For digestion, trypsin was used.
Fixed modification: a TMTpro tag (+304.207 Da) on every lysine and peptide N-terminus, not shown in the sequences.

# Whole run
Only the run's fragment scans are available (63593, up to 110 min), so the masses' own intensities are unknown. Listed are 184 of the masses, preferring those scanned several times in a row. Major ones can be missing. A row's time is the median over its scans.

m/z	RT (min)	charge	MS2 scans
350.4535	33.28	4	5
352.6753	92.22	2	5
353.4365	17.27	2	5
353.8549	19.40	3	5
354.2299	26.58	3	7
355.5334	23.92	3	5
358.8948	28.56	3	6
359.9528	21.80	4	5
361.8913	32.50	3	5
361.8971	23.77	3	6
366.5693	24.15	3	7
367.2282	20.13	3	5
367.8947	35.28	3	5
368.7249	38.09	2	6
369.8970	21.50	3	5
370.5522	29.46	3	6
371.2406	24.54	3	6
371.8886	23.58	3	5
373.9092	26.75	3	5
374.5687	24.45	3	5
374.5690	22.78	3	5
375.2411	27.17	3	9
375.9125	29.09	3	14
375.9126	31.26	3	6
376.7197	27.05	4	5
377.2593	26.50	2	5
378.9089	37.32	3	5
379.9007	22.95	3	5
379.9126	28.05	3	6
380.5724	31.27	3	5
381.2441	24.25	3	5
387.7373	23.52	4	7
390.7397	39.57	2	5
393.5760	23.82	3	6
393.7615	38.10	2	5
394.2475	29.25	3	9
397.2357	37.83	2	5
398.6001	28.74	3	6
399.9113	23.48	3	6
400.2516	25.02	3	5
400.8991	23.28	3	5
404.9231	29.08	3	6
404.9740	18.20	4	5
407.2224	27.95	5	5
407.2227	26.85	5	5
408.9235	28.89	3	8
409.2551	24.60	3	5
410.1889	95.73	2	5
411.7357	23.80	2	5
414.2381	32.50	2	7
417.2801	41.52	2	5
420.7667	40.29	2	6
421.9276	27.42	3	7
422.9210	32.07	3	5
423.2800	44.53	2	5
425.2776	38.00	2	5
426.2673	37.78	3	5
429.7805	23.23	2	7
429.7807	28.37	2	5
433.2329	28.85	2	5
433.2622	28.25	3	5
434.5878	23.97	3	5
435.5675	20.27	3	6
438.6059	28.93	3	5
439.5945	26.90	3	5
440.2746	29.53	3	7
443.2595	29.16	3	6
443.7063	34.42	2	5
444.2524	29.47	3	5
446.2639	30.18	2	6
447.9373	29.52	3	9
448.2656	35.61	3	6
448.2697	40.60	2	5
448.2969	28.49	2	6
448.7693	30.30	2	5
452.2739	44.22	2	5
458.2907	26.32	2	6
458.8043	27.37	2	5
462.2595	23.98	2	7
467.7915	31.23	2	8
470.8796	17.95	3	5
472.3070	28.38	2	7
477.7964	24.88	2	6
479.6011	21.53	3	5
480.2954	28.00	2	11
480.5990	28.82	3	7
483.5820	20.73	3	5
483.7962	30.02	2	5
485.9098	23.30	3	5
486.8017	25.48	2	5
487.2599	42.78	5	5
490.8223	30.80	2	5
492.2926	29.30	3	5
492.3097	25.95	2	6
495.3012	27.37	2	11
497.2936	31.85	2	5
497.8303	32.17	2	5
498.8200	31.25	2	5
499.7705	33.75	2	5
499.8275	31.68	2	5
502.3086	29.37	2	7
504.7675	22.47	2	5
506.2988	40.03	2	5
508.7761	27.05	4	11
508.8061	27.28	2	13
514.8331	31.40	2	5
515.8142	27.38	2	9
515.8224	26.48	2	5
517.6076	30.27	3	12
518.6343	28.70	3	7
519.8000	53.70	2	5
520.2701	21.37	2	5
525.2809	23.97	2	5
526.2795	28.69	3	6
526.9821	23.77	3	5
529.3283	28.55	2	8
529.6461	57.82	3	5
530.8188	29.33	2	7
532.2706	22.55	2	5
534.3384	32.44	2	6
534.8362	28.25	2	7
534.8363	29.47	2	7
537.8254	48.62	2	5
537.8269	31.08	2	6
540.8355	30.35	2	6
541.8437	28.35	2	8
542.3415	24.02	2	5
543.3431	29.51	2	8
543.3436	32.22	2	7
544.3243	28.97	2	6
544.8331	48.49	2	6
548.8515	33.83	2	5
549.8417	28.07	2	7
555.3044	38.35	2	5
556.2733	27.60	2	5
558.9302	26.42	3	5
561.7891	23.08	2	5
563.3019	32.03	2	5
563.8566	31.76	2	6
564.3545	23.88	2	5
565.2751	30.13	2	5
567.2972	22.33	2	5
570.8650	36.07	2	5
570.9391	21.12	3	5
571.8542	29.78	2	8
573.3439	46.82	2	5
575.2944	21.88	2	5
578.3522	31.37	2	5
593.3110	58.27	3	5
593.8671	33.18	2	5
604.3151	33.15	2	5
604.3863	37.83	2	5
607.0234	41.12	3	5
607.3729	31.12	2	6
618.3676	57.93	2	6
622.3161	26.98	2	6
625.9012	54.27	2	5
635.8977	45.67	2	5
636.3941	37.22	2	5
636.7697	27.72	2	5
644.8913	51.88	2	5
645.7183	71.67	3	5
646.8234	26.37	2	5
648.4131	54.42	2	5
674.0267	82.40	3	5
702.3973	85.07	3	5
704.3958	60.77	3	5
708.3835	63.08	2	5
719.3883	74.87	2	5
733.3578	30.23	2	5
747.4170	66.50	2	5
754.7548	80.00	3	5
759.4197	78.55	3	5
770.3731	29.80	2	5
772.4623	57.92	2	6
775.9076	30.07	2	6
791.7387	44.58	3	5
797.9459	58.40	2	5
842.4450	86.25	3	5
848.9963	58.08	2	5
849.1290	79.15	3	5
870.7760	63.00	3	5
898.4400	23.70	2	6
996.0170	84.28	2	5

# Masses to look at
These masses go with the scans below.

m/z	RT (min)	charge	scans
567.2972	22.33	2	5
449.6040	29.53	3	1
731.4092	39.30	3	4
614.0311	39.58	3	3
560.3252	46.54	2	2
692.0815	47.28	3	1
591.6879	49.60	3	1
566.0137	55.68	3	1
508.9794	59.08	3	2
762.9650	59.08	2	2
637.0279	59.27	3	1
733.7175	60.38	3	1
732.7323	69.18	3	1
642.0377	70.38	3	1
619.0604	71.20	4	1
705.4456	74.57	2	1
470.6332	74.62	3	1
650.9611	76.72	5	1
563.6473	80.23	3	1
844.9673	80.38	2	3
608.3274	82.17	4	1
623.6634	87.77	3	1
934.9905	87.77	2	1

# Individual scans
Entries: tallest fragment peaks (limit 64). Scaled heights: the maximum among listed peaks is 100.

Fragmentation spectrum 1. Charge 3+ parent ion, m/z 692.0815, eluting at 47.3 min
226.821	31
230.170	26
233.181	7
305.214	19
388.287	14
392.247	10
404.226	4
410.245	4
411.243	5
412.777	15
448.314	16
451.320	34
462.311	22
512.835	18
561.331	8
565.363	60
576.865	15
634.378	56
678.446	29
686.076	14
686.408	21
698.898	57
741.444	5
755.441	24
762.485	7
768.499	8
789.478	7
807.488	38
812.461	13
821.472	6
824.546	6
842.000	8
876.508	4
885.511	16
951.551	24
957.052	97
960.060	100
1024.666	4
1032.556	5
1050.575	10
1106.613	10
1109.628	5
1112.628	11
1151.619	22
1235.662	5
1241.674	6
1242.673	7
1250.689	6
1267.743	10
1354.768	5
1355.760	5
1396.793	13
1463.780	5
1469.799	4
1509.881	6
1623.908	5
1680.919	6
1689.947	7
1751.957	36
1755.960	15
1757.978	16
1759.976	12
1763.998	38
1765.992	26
Best candidate: SKVTQDEINK - 0.99
Peak assignments: 565.36 y2+, 698.90 b7++, 634.38 b6++, 807.49 y4+, 451.32 y1+, 678.45 y3+, 755.44 b8++, 462.31 b3++, 1151.62 y7+, 686.41 parent-NH3+++, 305.21 cleaved tag, 512.84 b4++, 576.87 b5++, 412.78 b2++, 686.08 parent-H2O+++, 812.46 b9++, 1396.79 b7+, 392.25 b1+, 1267.74 b6+, 1050.58 y6+, 842.00 y9++, 789.48 y4-H2O+, 1509.88 b8+, 1250.69 y8+, 824.55 b2+, 1623.91 b9+, 1032.56 y6-H2O+, 1024.67 b4+

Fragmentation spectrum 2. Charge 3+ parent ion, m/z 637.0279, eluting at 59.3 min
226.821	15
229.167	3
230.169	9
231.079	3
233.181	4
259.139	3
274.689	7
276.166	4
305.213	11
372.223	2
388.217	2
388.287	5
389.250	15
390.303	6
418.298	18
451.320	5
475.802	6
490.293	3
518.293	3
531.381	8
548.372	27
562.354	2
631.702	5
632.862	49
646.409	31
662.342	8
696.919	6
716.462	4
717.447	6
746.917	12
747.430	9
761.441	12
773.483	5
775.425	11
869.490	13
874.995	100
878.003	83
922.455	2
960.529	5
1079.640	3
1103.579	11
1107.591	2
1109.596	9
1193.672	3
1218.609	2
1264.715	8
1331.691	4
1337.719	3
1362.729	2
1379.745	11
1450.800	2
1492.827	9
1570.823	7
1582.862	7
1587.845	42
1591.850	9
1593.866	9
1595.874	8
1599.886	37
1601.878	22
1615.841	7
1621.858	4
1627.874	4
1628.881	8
Best candidate: ANN[+0.9840]GLM[+15.9949]TLGPAPK - 0.80; else something else - 0.20
Peak assignments: 548.37 y2+, 775.43 b5+, 305.21 cleaved tag, 747.43 a5+, 662.34 b4+, 274.69 y2++, 773.48 y5+, 451.32 y1+, 716.46 y4+, 490.29 b2+, 922.46 b6+

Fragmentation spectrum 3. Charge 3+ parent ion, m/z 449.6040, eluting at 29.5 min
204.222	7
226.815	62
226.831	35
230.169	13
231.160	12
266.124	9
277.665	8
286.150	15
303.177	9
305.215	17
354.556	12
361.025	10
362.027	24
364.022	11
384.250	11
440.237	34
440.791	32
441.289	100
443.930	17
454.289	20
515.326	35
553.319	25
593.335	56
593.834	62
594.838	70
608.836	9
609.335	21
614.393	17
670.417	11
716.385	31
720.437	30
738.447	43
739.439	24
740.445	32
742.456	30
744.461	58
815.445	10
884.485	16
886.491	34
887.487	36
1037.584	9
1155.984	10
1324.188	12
Best candidate: RAVYLHQR - 0.99
Peak assignments: 887.49 y7+ 13C, 515.33 b2-NH3+, 440.24 y3+, 886.49 y7+, 716.39 y5+, 553.32 y4+, 454.29 b5++, 305.22 cleaved tag, 443.93 parent-NH3+++, 614.39 b3-NH3+, 286.15 y2-NH3+, 231.16 b1++, 815.45 y6+, 303.18 y2+

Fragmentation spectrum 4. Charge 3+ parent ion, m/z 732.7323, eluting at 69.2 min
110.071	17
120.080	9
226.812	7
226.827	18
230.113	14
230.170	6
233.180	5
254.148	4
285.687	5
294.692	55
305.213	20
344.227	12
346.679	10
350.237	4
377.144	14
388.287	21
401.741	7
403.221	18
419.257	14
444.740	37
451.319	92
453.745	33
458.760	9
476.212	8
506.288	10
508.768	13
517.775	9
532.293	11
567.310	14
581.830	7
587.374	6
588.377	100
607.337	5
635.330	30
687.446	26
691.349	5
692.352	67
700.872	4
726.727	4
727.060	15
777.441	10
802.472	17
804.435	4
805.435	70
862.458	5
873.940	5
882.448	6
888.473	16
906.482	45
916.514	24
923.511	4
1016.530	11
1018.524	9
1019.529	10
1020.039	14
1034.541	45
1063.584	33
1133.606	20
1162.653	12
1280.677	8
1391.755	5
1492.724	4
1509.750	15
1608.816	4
Best candidate: NSEGLTQVFNDVHK - 0.99
Peak assignments: 588.38 y2+, 451.32 y1+, 805.44 b5+, 692.35 b4+, 294.69 y2++, 906.48 b6+, 1034.54 b7+, 1063.58 y6+, 635.33 b3+, 687.45 y3+, 916.51 y5+, 1133.61 b8+, 305.21 cleaved tag, 110.07 imm H, 802.47 y4+, 888.47 b6-H2O+, 1509.75 b11+, 727.06 parent-NH3+++, 419.26 b1+, 377.14 internal FND, 230.11 internal TQ, 344.23 y3++, 1162.65 y7+, 532.29 y6++, 1016.53 b7-H2O+, 777.44 a5+, 506.29 b2+, 120.08 imm F, 458.76 y5++, 476.21 internal VFND, 1280.68 b9+, 401.74 y4++, 581.83 y7++, 607.34 a3+, 1391.76 y9+, 726.73 parent-H2O+++, 1608.82 b12+, 1492.72 b11-NH3+

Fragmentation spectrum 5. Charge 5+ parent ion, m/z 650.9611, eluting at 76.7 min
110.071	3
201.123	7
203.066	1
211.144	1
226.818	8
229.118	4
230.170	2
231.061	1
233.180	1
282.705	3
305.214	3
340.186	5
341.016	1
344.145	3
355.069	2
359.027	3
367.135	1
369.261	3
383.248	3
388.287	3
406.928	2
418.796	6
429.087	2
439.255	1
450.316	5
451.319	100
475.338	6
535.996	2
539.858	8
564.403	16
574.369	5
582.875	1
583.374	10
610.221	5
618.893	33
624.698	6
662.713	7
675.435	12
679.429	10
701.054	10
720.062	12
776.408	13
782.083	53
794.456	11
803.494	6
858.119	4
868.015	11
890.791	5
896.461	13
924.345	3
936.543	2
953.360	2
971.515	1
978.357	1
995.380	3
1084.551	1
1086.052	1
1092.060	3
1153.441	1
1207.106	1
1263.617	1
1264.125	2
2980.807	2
Best candidate: KVLESAIANAEHNDGADIDDLK - 0.99
Peak assignments: 451.32 y1+, 782.08 b17+++, 618.89 b6++, 564.40 y2+, 896.46 b20+++, 675.44 b7++, 720.06 b15+++, 868.02 b11++, 794.46 y4+, 701.05 b14+++, 583.37 b5++, 679.43 y3+, 539.86 b4++, 201.12 internal DI-CO, 662.71 b13+++, 803.49 b10++, 418.80 b2++, 475.34 b3++, 624.70 b12+++, 574.37 b5-H2O++, 229.12 internal DI, 858.12 b19+++, 305.21 cleaved tag, 282.71 y2++, 110.07 imm H, 344.15 internal DID, 369.26 b1++, 936.54 b12++, 231.06 internal DD, 203.07 internal DD-CO, 367.14 internal HND

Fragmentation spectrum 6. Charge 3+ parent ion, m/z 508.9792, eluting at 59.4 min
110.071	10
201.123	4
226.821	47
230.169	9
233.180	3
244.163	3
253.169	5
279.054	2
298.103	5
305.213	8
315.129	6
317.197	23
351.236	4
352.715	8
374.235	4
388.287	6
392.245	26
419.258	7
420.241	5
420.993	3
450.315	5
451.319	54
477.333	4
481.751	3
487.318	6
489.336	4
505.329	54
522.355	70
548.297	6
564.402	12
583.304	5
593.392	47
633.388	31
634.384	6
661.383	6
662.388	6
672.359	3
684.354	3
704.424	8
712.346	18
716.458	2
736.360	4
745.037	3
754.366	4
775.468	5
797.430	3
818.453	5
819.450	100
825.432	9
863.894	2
Best candidate: SIQADIAAK - 0.99
Peak assignments: 819.45 b5+, 522.36 y2+, 505.33 b2+, 451.32 y1+, 593.39 y3+, 633.39 b3+, 392.25 b1+, 305.21 cleaved tag, 704.42 b4+, 487.32 b2-H2O+, 315.13 internal QAD, 253.17 y2-NH3++, 477.33 a2+

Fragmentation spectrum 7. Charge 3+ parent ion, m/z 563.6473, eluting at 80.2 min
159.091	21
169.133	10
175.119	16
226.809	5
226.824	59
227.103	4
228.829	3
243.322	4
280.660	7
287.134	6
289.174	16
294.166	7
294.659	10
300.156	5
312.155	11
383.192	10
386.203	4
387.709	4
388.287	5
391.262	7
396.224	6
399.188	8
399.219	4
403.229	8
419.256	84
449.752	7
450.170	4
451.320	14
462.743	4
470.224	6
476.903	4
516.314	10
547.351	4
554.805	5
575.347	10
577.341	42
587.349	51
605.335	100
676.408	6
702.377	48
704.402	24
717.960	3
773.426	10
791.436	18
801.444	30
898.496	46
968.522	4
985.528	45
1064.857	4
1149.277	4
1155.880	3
Best candidate: NWVSPVDAIVER - 0.99
Peak assignments: 605.34 b2+, 419.26 b1+, 587.35 y5+, 702.38 y6+, 898.50 y8+, 985.53 y9+, 577.34 a2+, 801.44 y7+, 704.40 b3+, 159.09 imm W, 791.44 b4+, 175.12 y1+, 312.16 internal PVD, 516.31 y4+, 773.43 b4-H2O+, 383.19 internal PVDA, 399.19 internal SPVD, 403.23 y3+, 391.26 a1+, 449.75 y8++, 676.41 a3+, 287.13 y2-NH3+, 300.16 internal DAI, 386.20 y3-NH3+

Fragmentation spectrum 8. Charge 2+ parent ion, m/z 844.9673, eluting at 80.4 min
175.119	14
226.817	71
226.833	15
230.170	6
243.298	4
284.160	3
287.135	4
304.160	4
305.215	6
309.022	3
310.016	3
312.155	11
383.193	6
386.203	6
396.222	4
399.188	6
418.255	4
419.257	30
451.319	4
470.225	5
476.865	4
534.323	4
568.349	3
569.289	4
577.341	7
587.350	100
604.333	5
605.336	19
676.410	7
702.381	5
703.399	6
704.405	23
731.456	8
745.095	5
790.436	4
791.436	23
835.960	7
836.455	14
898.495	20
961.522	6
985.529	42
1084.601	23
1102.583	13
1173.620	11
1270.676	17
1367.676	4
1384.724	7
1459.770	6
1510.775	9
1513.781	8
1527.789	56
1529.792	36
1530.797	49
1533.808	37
Same neutral mass as scan 7, in a different charge state and at about the same time. The peaks in common include scan 7's b2+, b3+, b4+, y1+, y5+, y6+, y8+ and y9+.
Best candidate: NWVSPVDAIVER - 0.99
Peak assignments: 587.35 y5+, 985.53 y9+, 419.26 b1+, 1084.60 y10+, 791.44 b4+, 704.41 b3+, 898.50 y8+, 605.34 b2+, 1270.68 y11+, 836.46 parent-NH3++, 175.12 y1+, 1102.58 b7+, 312.16 internal PVD, 1173.62 b8+, 577.34 a2+, 676.41 a3+, 835.96 parent-H2O++, 399.19 internal SPVD, 386.20 y3-NH3+, 305.22 cleaved tag, 383.19 internal PVDA, 702.38 y6+, 287.14 y2-NH3+, 304.16 y2+, 284.16 internal VSP

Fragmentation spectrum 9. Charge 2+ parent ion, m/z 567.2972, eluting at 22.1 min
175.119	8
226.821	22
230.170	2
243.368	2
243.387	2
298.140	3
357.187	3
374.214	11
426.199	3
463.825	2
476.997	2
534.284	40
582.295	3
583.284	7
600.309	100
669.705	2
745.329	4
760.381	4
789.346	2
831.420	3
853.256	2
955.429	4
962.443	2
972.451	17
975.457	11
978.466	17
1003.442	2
Best candidate: NDPEAQR - 0.85; else something else - 0.15
Peak assignments: 600.31 y5+, 534.28 b2+, 374.21 y3+, 175.12 y1+, 583.28 y5-NH3+, 760.38 b4+, 831.42 b5+, 298.14 internal PEA, 357.19 y3-NH3+, 426.20 internal PEAQ, 582.30 y5-H2O+

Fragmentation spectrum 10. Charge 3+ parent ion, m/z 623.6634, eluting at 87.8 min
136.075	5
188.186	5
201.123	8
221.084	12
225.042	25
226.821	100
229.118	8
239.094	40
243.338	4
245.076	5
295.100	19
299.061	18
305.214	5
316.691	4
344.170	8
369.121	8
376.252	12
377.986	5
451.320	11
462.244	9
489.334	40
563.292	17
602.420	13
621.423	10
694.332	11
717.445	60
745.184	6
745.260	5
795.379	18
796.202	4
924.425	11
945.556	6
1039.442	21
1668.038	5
Best candidate: ALLDIDETMTTWR - 0.99
Peak assignments: 717.45 b4+, 489.33 b2+, 1039.44 y8+, 795.38 y6+, 563.29 y4+, 602.42 b3+, 376.25 b1+, 924.43 y7+, 694.33 y5+, 462.24 y3+, 201.12 internal LD-CO, 229.12 internal LD, 344.17 y2-NH3+, 945.56 b6+, 305.21 cleaved tag, 245.08 internal DE

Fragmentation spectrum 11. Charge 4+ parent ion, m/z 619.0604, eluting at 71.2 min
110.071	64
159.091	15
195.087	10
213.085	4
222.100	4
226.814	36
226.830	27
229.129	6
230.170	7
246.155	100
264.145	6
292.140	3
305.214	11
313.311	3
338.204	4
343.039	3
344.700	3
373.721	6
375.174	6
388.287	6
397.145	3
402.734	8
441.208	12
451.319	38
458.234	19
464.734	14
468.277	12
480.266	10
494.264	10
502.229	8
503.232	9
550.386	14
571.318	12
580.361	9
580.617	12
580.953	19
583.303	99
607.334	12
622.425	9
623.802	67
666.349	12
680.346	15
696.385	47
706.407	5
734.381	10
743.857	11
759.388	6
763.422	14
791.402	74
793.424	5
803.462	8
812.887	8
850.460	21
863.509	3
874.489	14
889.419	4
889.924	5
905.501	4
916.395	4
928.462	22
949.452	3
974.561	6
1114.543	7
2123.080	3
Best candidate: YDLPGHSGDIWHGYLPDAR - 0.99
Peak assignments: 246.16 y2+, 583.30 b2+, 791.40 y7+, 623.80 b9++, 110.07 imm H, 696.39 b3+, 928.46 y8+, 850.46 b5+, 580.95 b13+++ 13C, 458.23 y4+, 159.09 imm W, 680.35 b10++, 464.73 y8++, 441.21 y4-NH3+, 571.32 y5+, 468.28 b1+, 580.62 b13+++, 305.21 cleaved tag, 743.86 y13++, 494.26 b6++, 195.09 internal GH, 734.38 y6+, 1114.54 y9+, 229.13 y2-NH3+, 889.92 y16++ 13C, 213.09 internal PD, 889.42 y16++, 292.14 internal PGH, 397.15 internal HSGD

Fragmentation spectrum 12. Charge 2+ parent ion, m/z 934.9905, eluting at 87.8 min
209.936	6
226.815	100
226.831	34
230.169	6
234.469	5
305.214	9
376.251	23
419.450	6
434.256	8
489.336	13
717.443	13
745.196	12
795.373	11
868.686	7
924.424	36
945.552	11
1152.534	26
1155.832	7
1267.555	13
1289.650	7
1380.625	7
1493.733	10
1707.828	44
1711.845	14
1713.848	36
Same neutral mass as scan 10, at another charge and at about the same time. Recurring here: that scan's b1+, b2+, b4+, b6+, y6+ and y7+.
Best candidate: ALLDIDETMTTWR - 0.99
Peak assignments: 924.42 y7+, 1152.53 y9+, 376.25 b1+, 717.44 b4+, 489.34 b2+, 1267.56 y10+, 945.55 b6+, 795.37 y6+, 1493.73 y12+, 305.21 cleaved tag, 1380.63 y11+

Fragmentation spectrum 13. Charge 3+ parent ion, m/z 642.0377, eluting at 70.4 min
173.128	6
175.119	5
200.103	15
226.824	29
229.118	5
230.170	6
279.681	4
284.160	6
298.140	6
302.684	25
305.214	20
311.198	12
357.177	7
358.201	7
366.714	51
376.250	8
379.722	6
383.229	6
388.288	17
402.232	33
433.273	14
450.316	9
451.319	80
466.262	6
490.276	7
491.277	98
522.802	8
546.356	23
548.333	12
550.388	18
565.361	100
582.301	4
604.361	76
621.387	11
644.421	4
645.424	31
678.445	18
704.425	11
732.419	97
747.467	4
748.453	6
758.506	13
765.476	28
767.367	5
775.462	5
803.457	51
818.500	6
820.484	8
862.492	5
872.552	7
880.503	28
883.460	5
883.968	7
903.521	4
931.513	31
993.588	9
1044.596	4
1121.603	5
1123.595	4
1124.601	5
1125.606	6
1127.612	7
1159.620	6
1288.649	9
Best candidate: ADLQAQLDSLNK - 0.99
Peak assignments: 565.36 y2+, 491.28 b2+, 732.42 b4+, 451.32 y1+, 604.36 b3+, 803.46 b5+, 931.51 b6+, 880.50 y5+, 765.48 y4+, 305.21 cleaved tag, 678.45 y3+, 200.10 internal QA, 548.33 y2-NH3+, 704.43 a4+, 993.59 y6+, 376.25 b1+, 357.18 internal DLQ, 748.45 y4-NH3+, 1159.62 b8+, 775.46 a5+, 862.49 y5-H2O+, 229.12 internal DL, 747.47 y4-H2O+, 903.52 a6+, 1044.60 b7+

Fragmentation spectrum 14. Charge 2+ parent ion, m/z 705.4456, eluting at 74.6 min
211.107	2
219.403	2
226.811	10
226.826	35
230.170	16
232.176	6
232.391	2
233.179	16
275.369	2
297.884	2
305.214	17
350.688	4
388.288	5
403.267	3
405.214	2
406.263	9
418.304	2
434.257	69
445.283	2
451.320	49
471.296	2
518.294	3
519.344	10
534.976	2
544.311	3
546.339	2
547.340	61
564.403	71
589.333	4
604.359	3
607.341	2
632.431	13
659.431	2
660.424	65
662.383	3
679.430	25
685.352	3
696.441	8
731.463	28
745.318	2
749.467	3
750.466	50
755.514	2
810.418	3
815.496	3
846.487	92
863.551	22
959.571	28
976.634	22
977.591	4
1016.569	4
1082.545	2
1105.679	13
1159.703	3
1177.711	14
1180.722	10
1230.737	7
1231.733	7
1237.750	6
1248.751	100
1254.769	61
Best candidate: ELIADLK - 0.99
Peak assignments: 846.49 b5+, 564.40 y2+, 434.26 b1+, 660.42 b3+, 547.34 b2+, 750.47 y4+, 451.32 y1+, 959.57 b6+, 731.46 b4+, 679.43 y3+, 976.63 y6+, 863.55 y5+, 305.21 cleaved tag, 632.43 a3+, 519.34 a2+, 406.26 a1+, 696.44 parent-H2O++

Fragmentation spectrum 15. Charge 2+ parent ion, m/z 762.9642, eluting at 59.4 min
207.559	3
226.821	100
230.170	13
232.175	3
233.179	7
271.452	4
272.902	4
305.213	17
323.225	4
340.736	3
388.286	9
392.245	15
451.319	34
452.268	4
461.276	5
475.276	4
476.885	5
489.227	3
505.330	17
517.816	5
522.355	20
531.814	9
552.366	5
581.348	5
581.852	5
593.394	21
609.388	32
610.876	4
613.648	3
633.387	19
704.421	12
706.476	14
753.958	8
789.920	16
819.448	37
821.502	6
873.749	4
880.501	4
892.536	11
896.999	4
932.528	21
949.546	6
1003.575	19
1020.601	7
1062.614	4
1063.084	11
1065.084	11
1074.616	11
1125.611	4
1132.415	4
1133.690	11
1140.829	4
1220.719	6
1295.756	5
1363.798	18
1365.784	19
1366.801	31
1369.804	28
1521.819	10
The same neutral mass as scan 6, at another charge and at about the same time. Shared peaks include that scan's b1+, b2+, b3+, b4+, b5+, y1+, y2+ and y3+.
Best candidate: SIQADIAAK - 0.99
Peak assignments: 819.45 b5+, 451.32 y1+, 593.39 y3+, 932.53 b6+, 522.36 y2+, 633.39 b3+, 1003.58 b7+, 305.21 cleaved tag, 505.33 b2+, 392.25 b1+, 706.48 y4+, 704.42 b4+, 892.54 y6+, 1133.69 y8+, 1074.62 b8+, 753.96 parent-H2O++, 1020.60 y7+, 821.50 y5+

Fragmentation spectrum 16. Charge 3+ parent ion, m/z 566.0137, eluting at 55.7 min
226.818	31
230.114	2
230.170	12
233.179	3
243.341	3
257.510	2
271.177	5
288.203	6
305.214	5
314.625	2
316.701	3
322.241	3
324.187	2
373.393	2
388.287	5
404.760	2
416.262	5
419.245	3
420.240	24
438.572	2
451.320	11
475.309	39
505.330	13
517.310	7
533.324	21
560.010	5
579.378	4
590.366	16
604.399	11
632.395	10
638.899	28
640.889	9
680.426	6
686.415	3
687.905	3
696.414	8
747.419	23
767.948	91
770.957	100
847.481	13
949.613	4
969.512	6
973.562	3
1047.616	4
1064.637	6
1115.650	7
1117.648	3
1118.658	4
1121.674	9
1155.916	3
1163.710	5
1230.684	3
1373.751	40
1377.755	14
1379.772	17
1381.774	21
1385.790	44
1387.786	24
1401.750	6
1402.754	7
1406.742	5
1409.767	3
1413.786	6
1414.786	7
Best candidate: DLVDKTQLR - 0.99
Peak assignments: 475.31 y5++, 638.90 y8++, 420.24 b1+, 747.42 b4+, 533.32 b2+, 590.37 b5++, 505.33 a2+, 604.40 a3+, 632.40 b3+, 640.89 b6++, 517.31 y4+, 1064.64 y6+, 288.20 y2+, 560.01 parent-H2O+++, 305.21 cleaved tag, 271.18 y2-NH3+, 1163.71 y7+, 416.26 y3+, 949.61 y5+, 1047.62 y6-NH3+

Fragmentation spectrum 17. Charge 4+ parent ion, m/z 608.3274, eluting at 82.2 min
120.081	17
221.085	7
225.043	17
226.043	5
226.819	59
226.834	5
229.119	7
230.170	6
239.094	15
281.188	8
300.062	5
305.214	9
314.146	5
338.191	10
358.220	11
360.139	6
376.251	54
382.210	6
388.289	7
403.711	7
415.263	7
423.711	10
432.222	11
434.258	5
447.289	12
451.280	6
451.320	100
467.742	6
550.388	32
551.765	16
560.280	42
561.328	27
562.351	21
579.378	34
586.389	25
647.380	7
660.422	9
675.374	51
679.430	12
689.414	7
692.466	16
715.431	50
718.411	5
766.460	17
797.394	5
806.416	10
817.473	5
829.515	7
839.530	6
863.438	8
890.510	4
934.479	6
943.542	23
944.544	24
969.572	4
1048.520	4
Best candidate: AANNMGANALTEEFLQK - 0.50; else AANNMGANAITEEFLQK - 0.50
Peak assignments, taking the likeliest candidate: 451.32 y1+, 376.25 b1+, 675.37 b4+, 579.38 y2+, 561.33 b3+, 562.35 y2-NH3+, 120.08 imm F, 692.47 y3+, 447.29 b2+, 806.42 b5+, 305.21 cleaved tag, 863.44 b6+, 647.38 y8-H2O++, 934.48 b7+, 839.53 y4+, 360.14 internal TEE, 314.15 internal GANA, 1048.52 b8+
Probable co-eluting peptide: APLELDLSEVK (3+, m/z 608.03): 550.39 y2+, 586.39 b3+, 679.43 y3+, 715.43 b4+, 766.46 y4+, 943.54 b6+

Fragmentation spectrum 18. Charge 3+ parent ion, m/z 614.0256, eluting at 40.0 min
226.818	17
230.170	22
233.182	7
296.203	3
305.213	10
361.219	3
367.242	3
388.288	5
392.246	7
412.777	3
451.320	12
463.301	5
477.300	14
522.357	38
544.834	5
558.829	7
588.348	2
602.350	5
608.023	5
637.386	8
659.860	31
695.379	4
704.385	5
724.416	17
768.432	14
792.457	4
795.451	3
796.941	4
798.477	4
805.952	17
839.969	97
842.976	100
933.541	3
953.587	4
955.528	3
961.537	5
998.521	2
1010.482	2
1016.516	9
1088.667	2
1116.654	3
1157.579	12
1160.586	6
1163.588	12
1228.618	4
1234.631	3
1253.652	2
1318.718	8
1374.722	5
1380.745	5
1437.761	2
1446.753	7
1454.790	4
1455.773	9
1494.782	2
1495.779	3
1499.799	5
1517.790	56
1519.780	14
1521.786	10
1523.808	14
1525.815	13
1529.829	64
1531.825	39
Best candidate: SKEYSDAK - 0.99
Peak assignments: 522.36 y2+, 659.86 b6++, 724.42 y4+, 477.30 b3++, 451.32 y1+, 305.21 cleaved tag, 1016.52 y6+, 637.39 y3+, 1318.72 b6+, 392.25 b1+, 558.83 b4++, 602.35 b5++, 608.02 parent-H2O+++, 953.59 b3+, 695.38 b7++, 1116.65 b4+, 412.78 b2++

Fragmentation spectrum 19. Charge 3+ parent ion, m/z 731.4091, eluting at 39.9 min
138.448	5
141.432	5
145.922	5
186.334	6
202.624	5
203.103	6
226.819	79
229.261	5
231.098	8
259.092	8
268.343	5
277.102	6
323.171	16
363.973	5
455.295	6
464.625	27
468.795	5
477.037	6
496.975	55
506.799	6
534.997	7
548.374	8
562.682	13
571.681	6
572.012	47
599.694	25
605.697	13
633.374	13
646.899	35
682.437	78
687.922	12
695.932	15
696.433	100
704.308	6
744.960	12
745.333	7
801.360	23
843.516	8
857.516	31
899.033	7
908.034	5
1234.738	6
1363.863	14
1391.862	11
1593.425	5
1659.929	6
Best candidate: RKPSGTGVPPQTTEE - 0.90
Peak assignments: 696.43 b8++, 646.90 b7++, 857.52 b11++, 801.36 y7+, 323.17 internal PPQ, 1363.86 a8+, 744.96 b9++, 687.92 b8-NH3++, 1391.86 b8+, 259.09 y2-H2O+, 899.03 b12-H2O++, 277.10 y2+, 704.31 y6+, 908.03 b12++

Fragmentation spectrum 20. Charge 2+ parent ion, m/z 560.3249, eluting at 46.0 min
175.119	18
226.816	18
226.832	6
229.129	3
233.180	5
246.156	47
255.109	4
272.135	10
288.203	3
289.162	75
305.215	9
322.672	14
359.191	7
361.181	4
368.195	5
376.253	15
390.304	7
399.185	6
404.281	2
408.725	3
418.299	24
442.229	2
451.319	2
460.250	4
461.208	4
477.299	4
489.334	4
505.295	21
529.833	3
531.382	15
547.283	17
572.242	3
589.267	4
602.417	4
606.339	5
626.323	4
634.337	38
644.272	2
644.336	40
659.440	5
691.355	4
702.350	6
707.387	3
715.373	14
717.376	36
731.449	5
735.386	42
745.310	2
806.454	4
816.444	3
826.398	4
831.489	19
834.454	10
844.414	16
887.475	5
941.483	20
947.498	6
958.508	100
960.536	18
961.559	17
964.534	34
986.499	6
Best candidate: LLQGDNR - 0.65; else something else - 0.35
Peak assignments: 289.16 y2+, 418.30 b1+, 831.49 b5+, 175.12 y1+, 531.38 b2+, 272.14 y2-NH3+, 305.22 cleaved tag, 390.30 a1+, 702.35 y6+, 659.44 b3+, 461.21 y4+, 589.27 y5+, 572.24 y5-NH3+

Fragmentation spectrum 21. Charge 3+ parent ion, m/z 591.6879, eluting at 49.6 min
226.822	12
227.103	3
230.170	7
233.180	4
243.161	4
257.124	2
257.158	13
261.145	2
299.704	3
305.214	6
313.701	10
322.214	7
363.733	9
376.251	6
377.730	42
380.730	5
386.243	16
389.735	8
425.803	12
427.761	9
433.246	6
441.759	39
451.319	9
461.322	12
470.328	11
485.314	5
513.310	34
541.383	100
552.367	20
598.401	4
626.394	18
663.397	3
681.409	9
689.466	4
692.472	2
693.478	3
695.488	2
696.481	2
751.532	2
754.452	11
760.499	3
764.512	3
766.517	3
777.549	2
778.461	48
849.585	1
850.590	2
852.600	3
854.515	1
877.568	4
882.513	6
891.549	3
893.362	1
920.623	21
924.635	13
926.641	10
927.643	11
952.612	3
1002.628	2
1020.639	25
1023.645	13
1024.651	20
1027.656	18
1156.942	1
Best candidate: AHLQQLPETK - 0.99
Peak assignments: 778.46 y4+, 377.73 b4++, 441.76 b5++, 513.31 b2+, 552.37 y2+, 626.39 b3+, 257.16 b2++, 754.45 b4+, 313.70 b3++, 681.41 y3+, 451.32 y1+, 389.74 y4++, 882.51 b5+, 376.25 b1+, 305.21 cleaved tag, 433.25 b5-NH3++, 380.73 y4-H2O++, 485.31 a2+, 598.40 a3+, 891.55 y5+, 227.10 internal PE, 663.40 y3-H2O+, 257.12 internal QQ, 854.52 a5+

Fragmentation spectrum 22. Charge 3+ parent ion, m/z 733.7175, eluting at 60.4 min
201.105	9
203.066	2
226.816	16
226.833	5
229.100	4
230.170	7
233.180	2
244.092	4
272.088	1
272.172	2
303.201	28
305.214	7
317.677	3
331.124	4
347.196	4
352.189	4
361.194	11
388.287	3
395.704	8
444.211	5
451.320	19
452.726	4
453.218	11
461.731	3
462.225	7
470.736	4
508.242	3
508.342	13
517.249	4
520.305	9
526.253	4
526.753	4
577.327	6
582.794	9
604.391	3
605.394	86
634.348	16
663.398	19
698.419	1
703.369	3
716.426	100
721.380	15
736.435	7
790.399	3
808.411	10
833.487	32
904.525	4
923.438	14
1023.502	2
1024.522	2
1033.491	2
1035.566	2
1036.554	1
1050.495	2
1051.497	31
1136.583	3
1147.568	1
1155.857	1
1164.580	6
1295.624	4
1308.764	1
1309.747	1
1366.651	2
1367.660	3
Best candidate: GGTGGSSDQIMAPMPGK - 0.98
Peak assignments: 605.39 y3+, 833.49 y5+, 1051.50 b9+, 303.20 y3++, 451.32 y1+, 634.35 b5+, 721.38 b6+, 923.44 b8+, 508.34 y2+, 808.41 b7+, 201.11 internal PM-CO, 520.31 b3+, 305.21 cleaved tag, 736.44 y4+, 1164.58 b10+, 577.33 b4+, 444.21 internal SDQI, 229.10 internal PM, 331.12 internal SDQ, 1295.62 b11+, 904.53 y6+, 244.09 internal DQ, 703.37 b6-H2O+, 1367.66 b12+ 13C, 790.40 b7-H2O+, 1136.58 a10+, 1366.65 b12+, 1023.50 a9+, 203.07 internal SD, 1035.57 y7+, 1033.49 b9-H2O+

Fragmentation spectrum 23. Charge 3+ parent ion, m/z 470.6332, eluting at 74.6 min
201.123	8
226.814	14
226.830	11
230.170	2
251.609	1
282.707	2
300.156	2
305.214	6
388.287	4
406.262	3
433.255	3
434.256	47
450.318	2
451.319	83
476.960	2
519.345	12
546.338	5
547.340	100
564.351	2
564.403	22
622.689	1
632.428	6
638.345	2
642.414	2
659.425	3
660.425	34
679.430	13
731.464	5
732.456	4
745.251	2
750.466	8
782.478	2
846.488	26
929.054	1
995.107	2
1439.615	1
Same neutral mass as scan 14, at another charge and at about the same time. Recurring here: scan 14's b2+, b3+, b4+, b5+, y1+, y2+, y3+ and y4+.
Best candidate: ELIADLK - 0.98
Peak assignments: 547.34 b2+, 451.32 y1+, 434.26 b1+, 660.43 b3+, 846.49 b5+, 564.40 y2+, 679.43 y3+, 519.35 a2+, 750.47 y4+, 632.43 a3+, 305.21 cleaved tag, 731.46 b4+, 732.46 y4-H2O+, 406.26 a1+, 300.16 internal IAD, 642.41 b3-H2O+, 282.71 y2++

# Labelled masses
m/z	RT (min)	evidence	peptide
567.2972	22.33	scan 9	NDPEAQR
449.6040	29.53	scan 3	RAVYLHQR
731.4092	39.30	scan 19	RKPSGTGVPPQTTEE
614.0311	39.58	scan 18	SKEYSDAK
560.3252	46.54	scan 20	LLQGDNR (uncertain)
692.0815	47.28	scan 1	SKVTQDEINK
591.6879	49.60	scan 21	AHLQQLPETK
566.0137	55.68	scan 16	DLVDKTQLR
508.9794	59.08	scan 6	SIQADIAAK
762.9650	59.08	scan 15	SIQADIAAK
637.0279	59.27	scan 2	ANN[+0.9840]GLM[+15.9949]TLGPAPK (uncertain)
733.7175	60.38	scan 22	GGTGGSSDQIMAPMPGK
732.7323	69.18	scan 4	NSEGLTQVFNDVHK
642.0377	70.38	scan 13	ADLQAQLDSLNK
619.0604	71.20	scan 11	YDLPGHSGDIWHGYLPDAR
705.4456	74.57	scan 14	ELIADLK
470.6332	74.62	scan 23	ELIADLK
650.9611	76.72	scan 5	KVLESAIANAEHNDGADIDDLK
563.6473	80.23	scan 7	NWVSPVDAIVER
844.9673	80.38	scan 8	NWVSPVDAIVER
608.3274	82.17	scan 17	AANNMGANALTEEFLQK (I or L uncertain)
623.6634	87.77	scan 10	ALLDIDETMTTWR
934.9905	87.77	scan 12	ALLDIDETMTTWR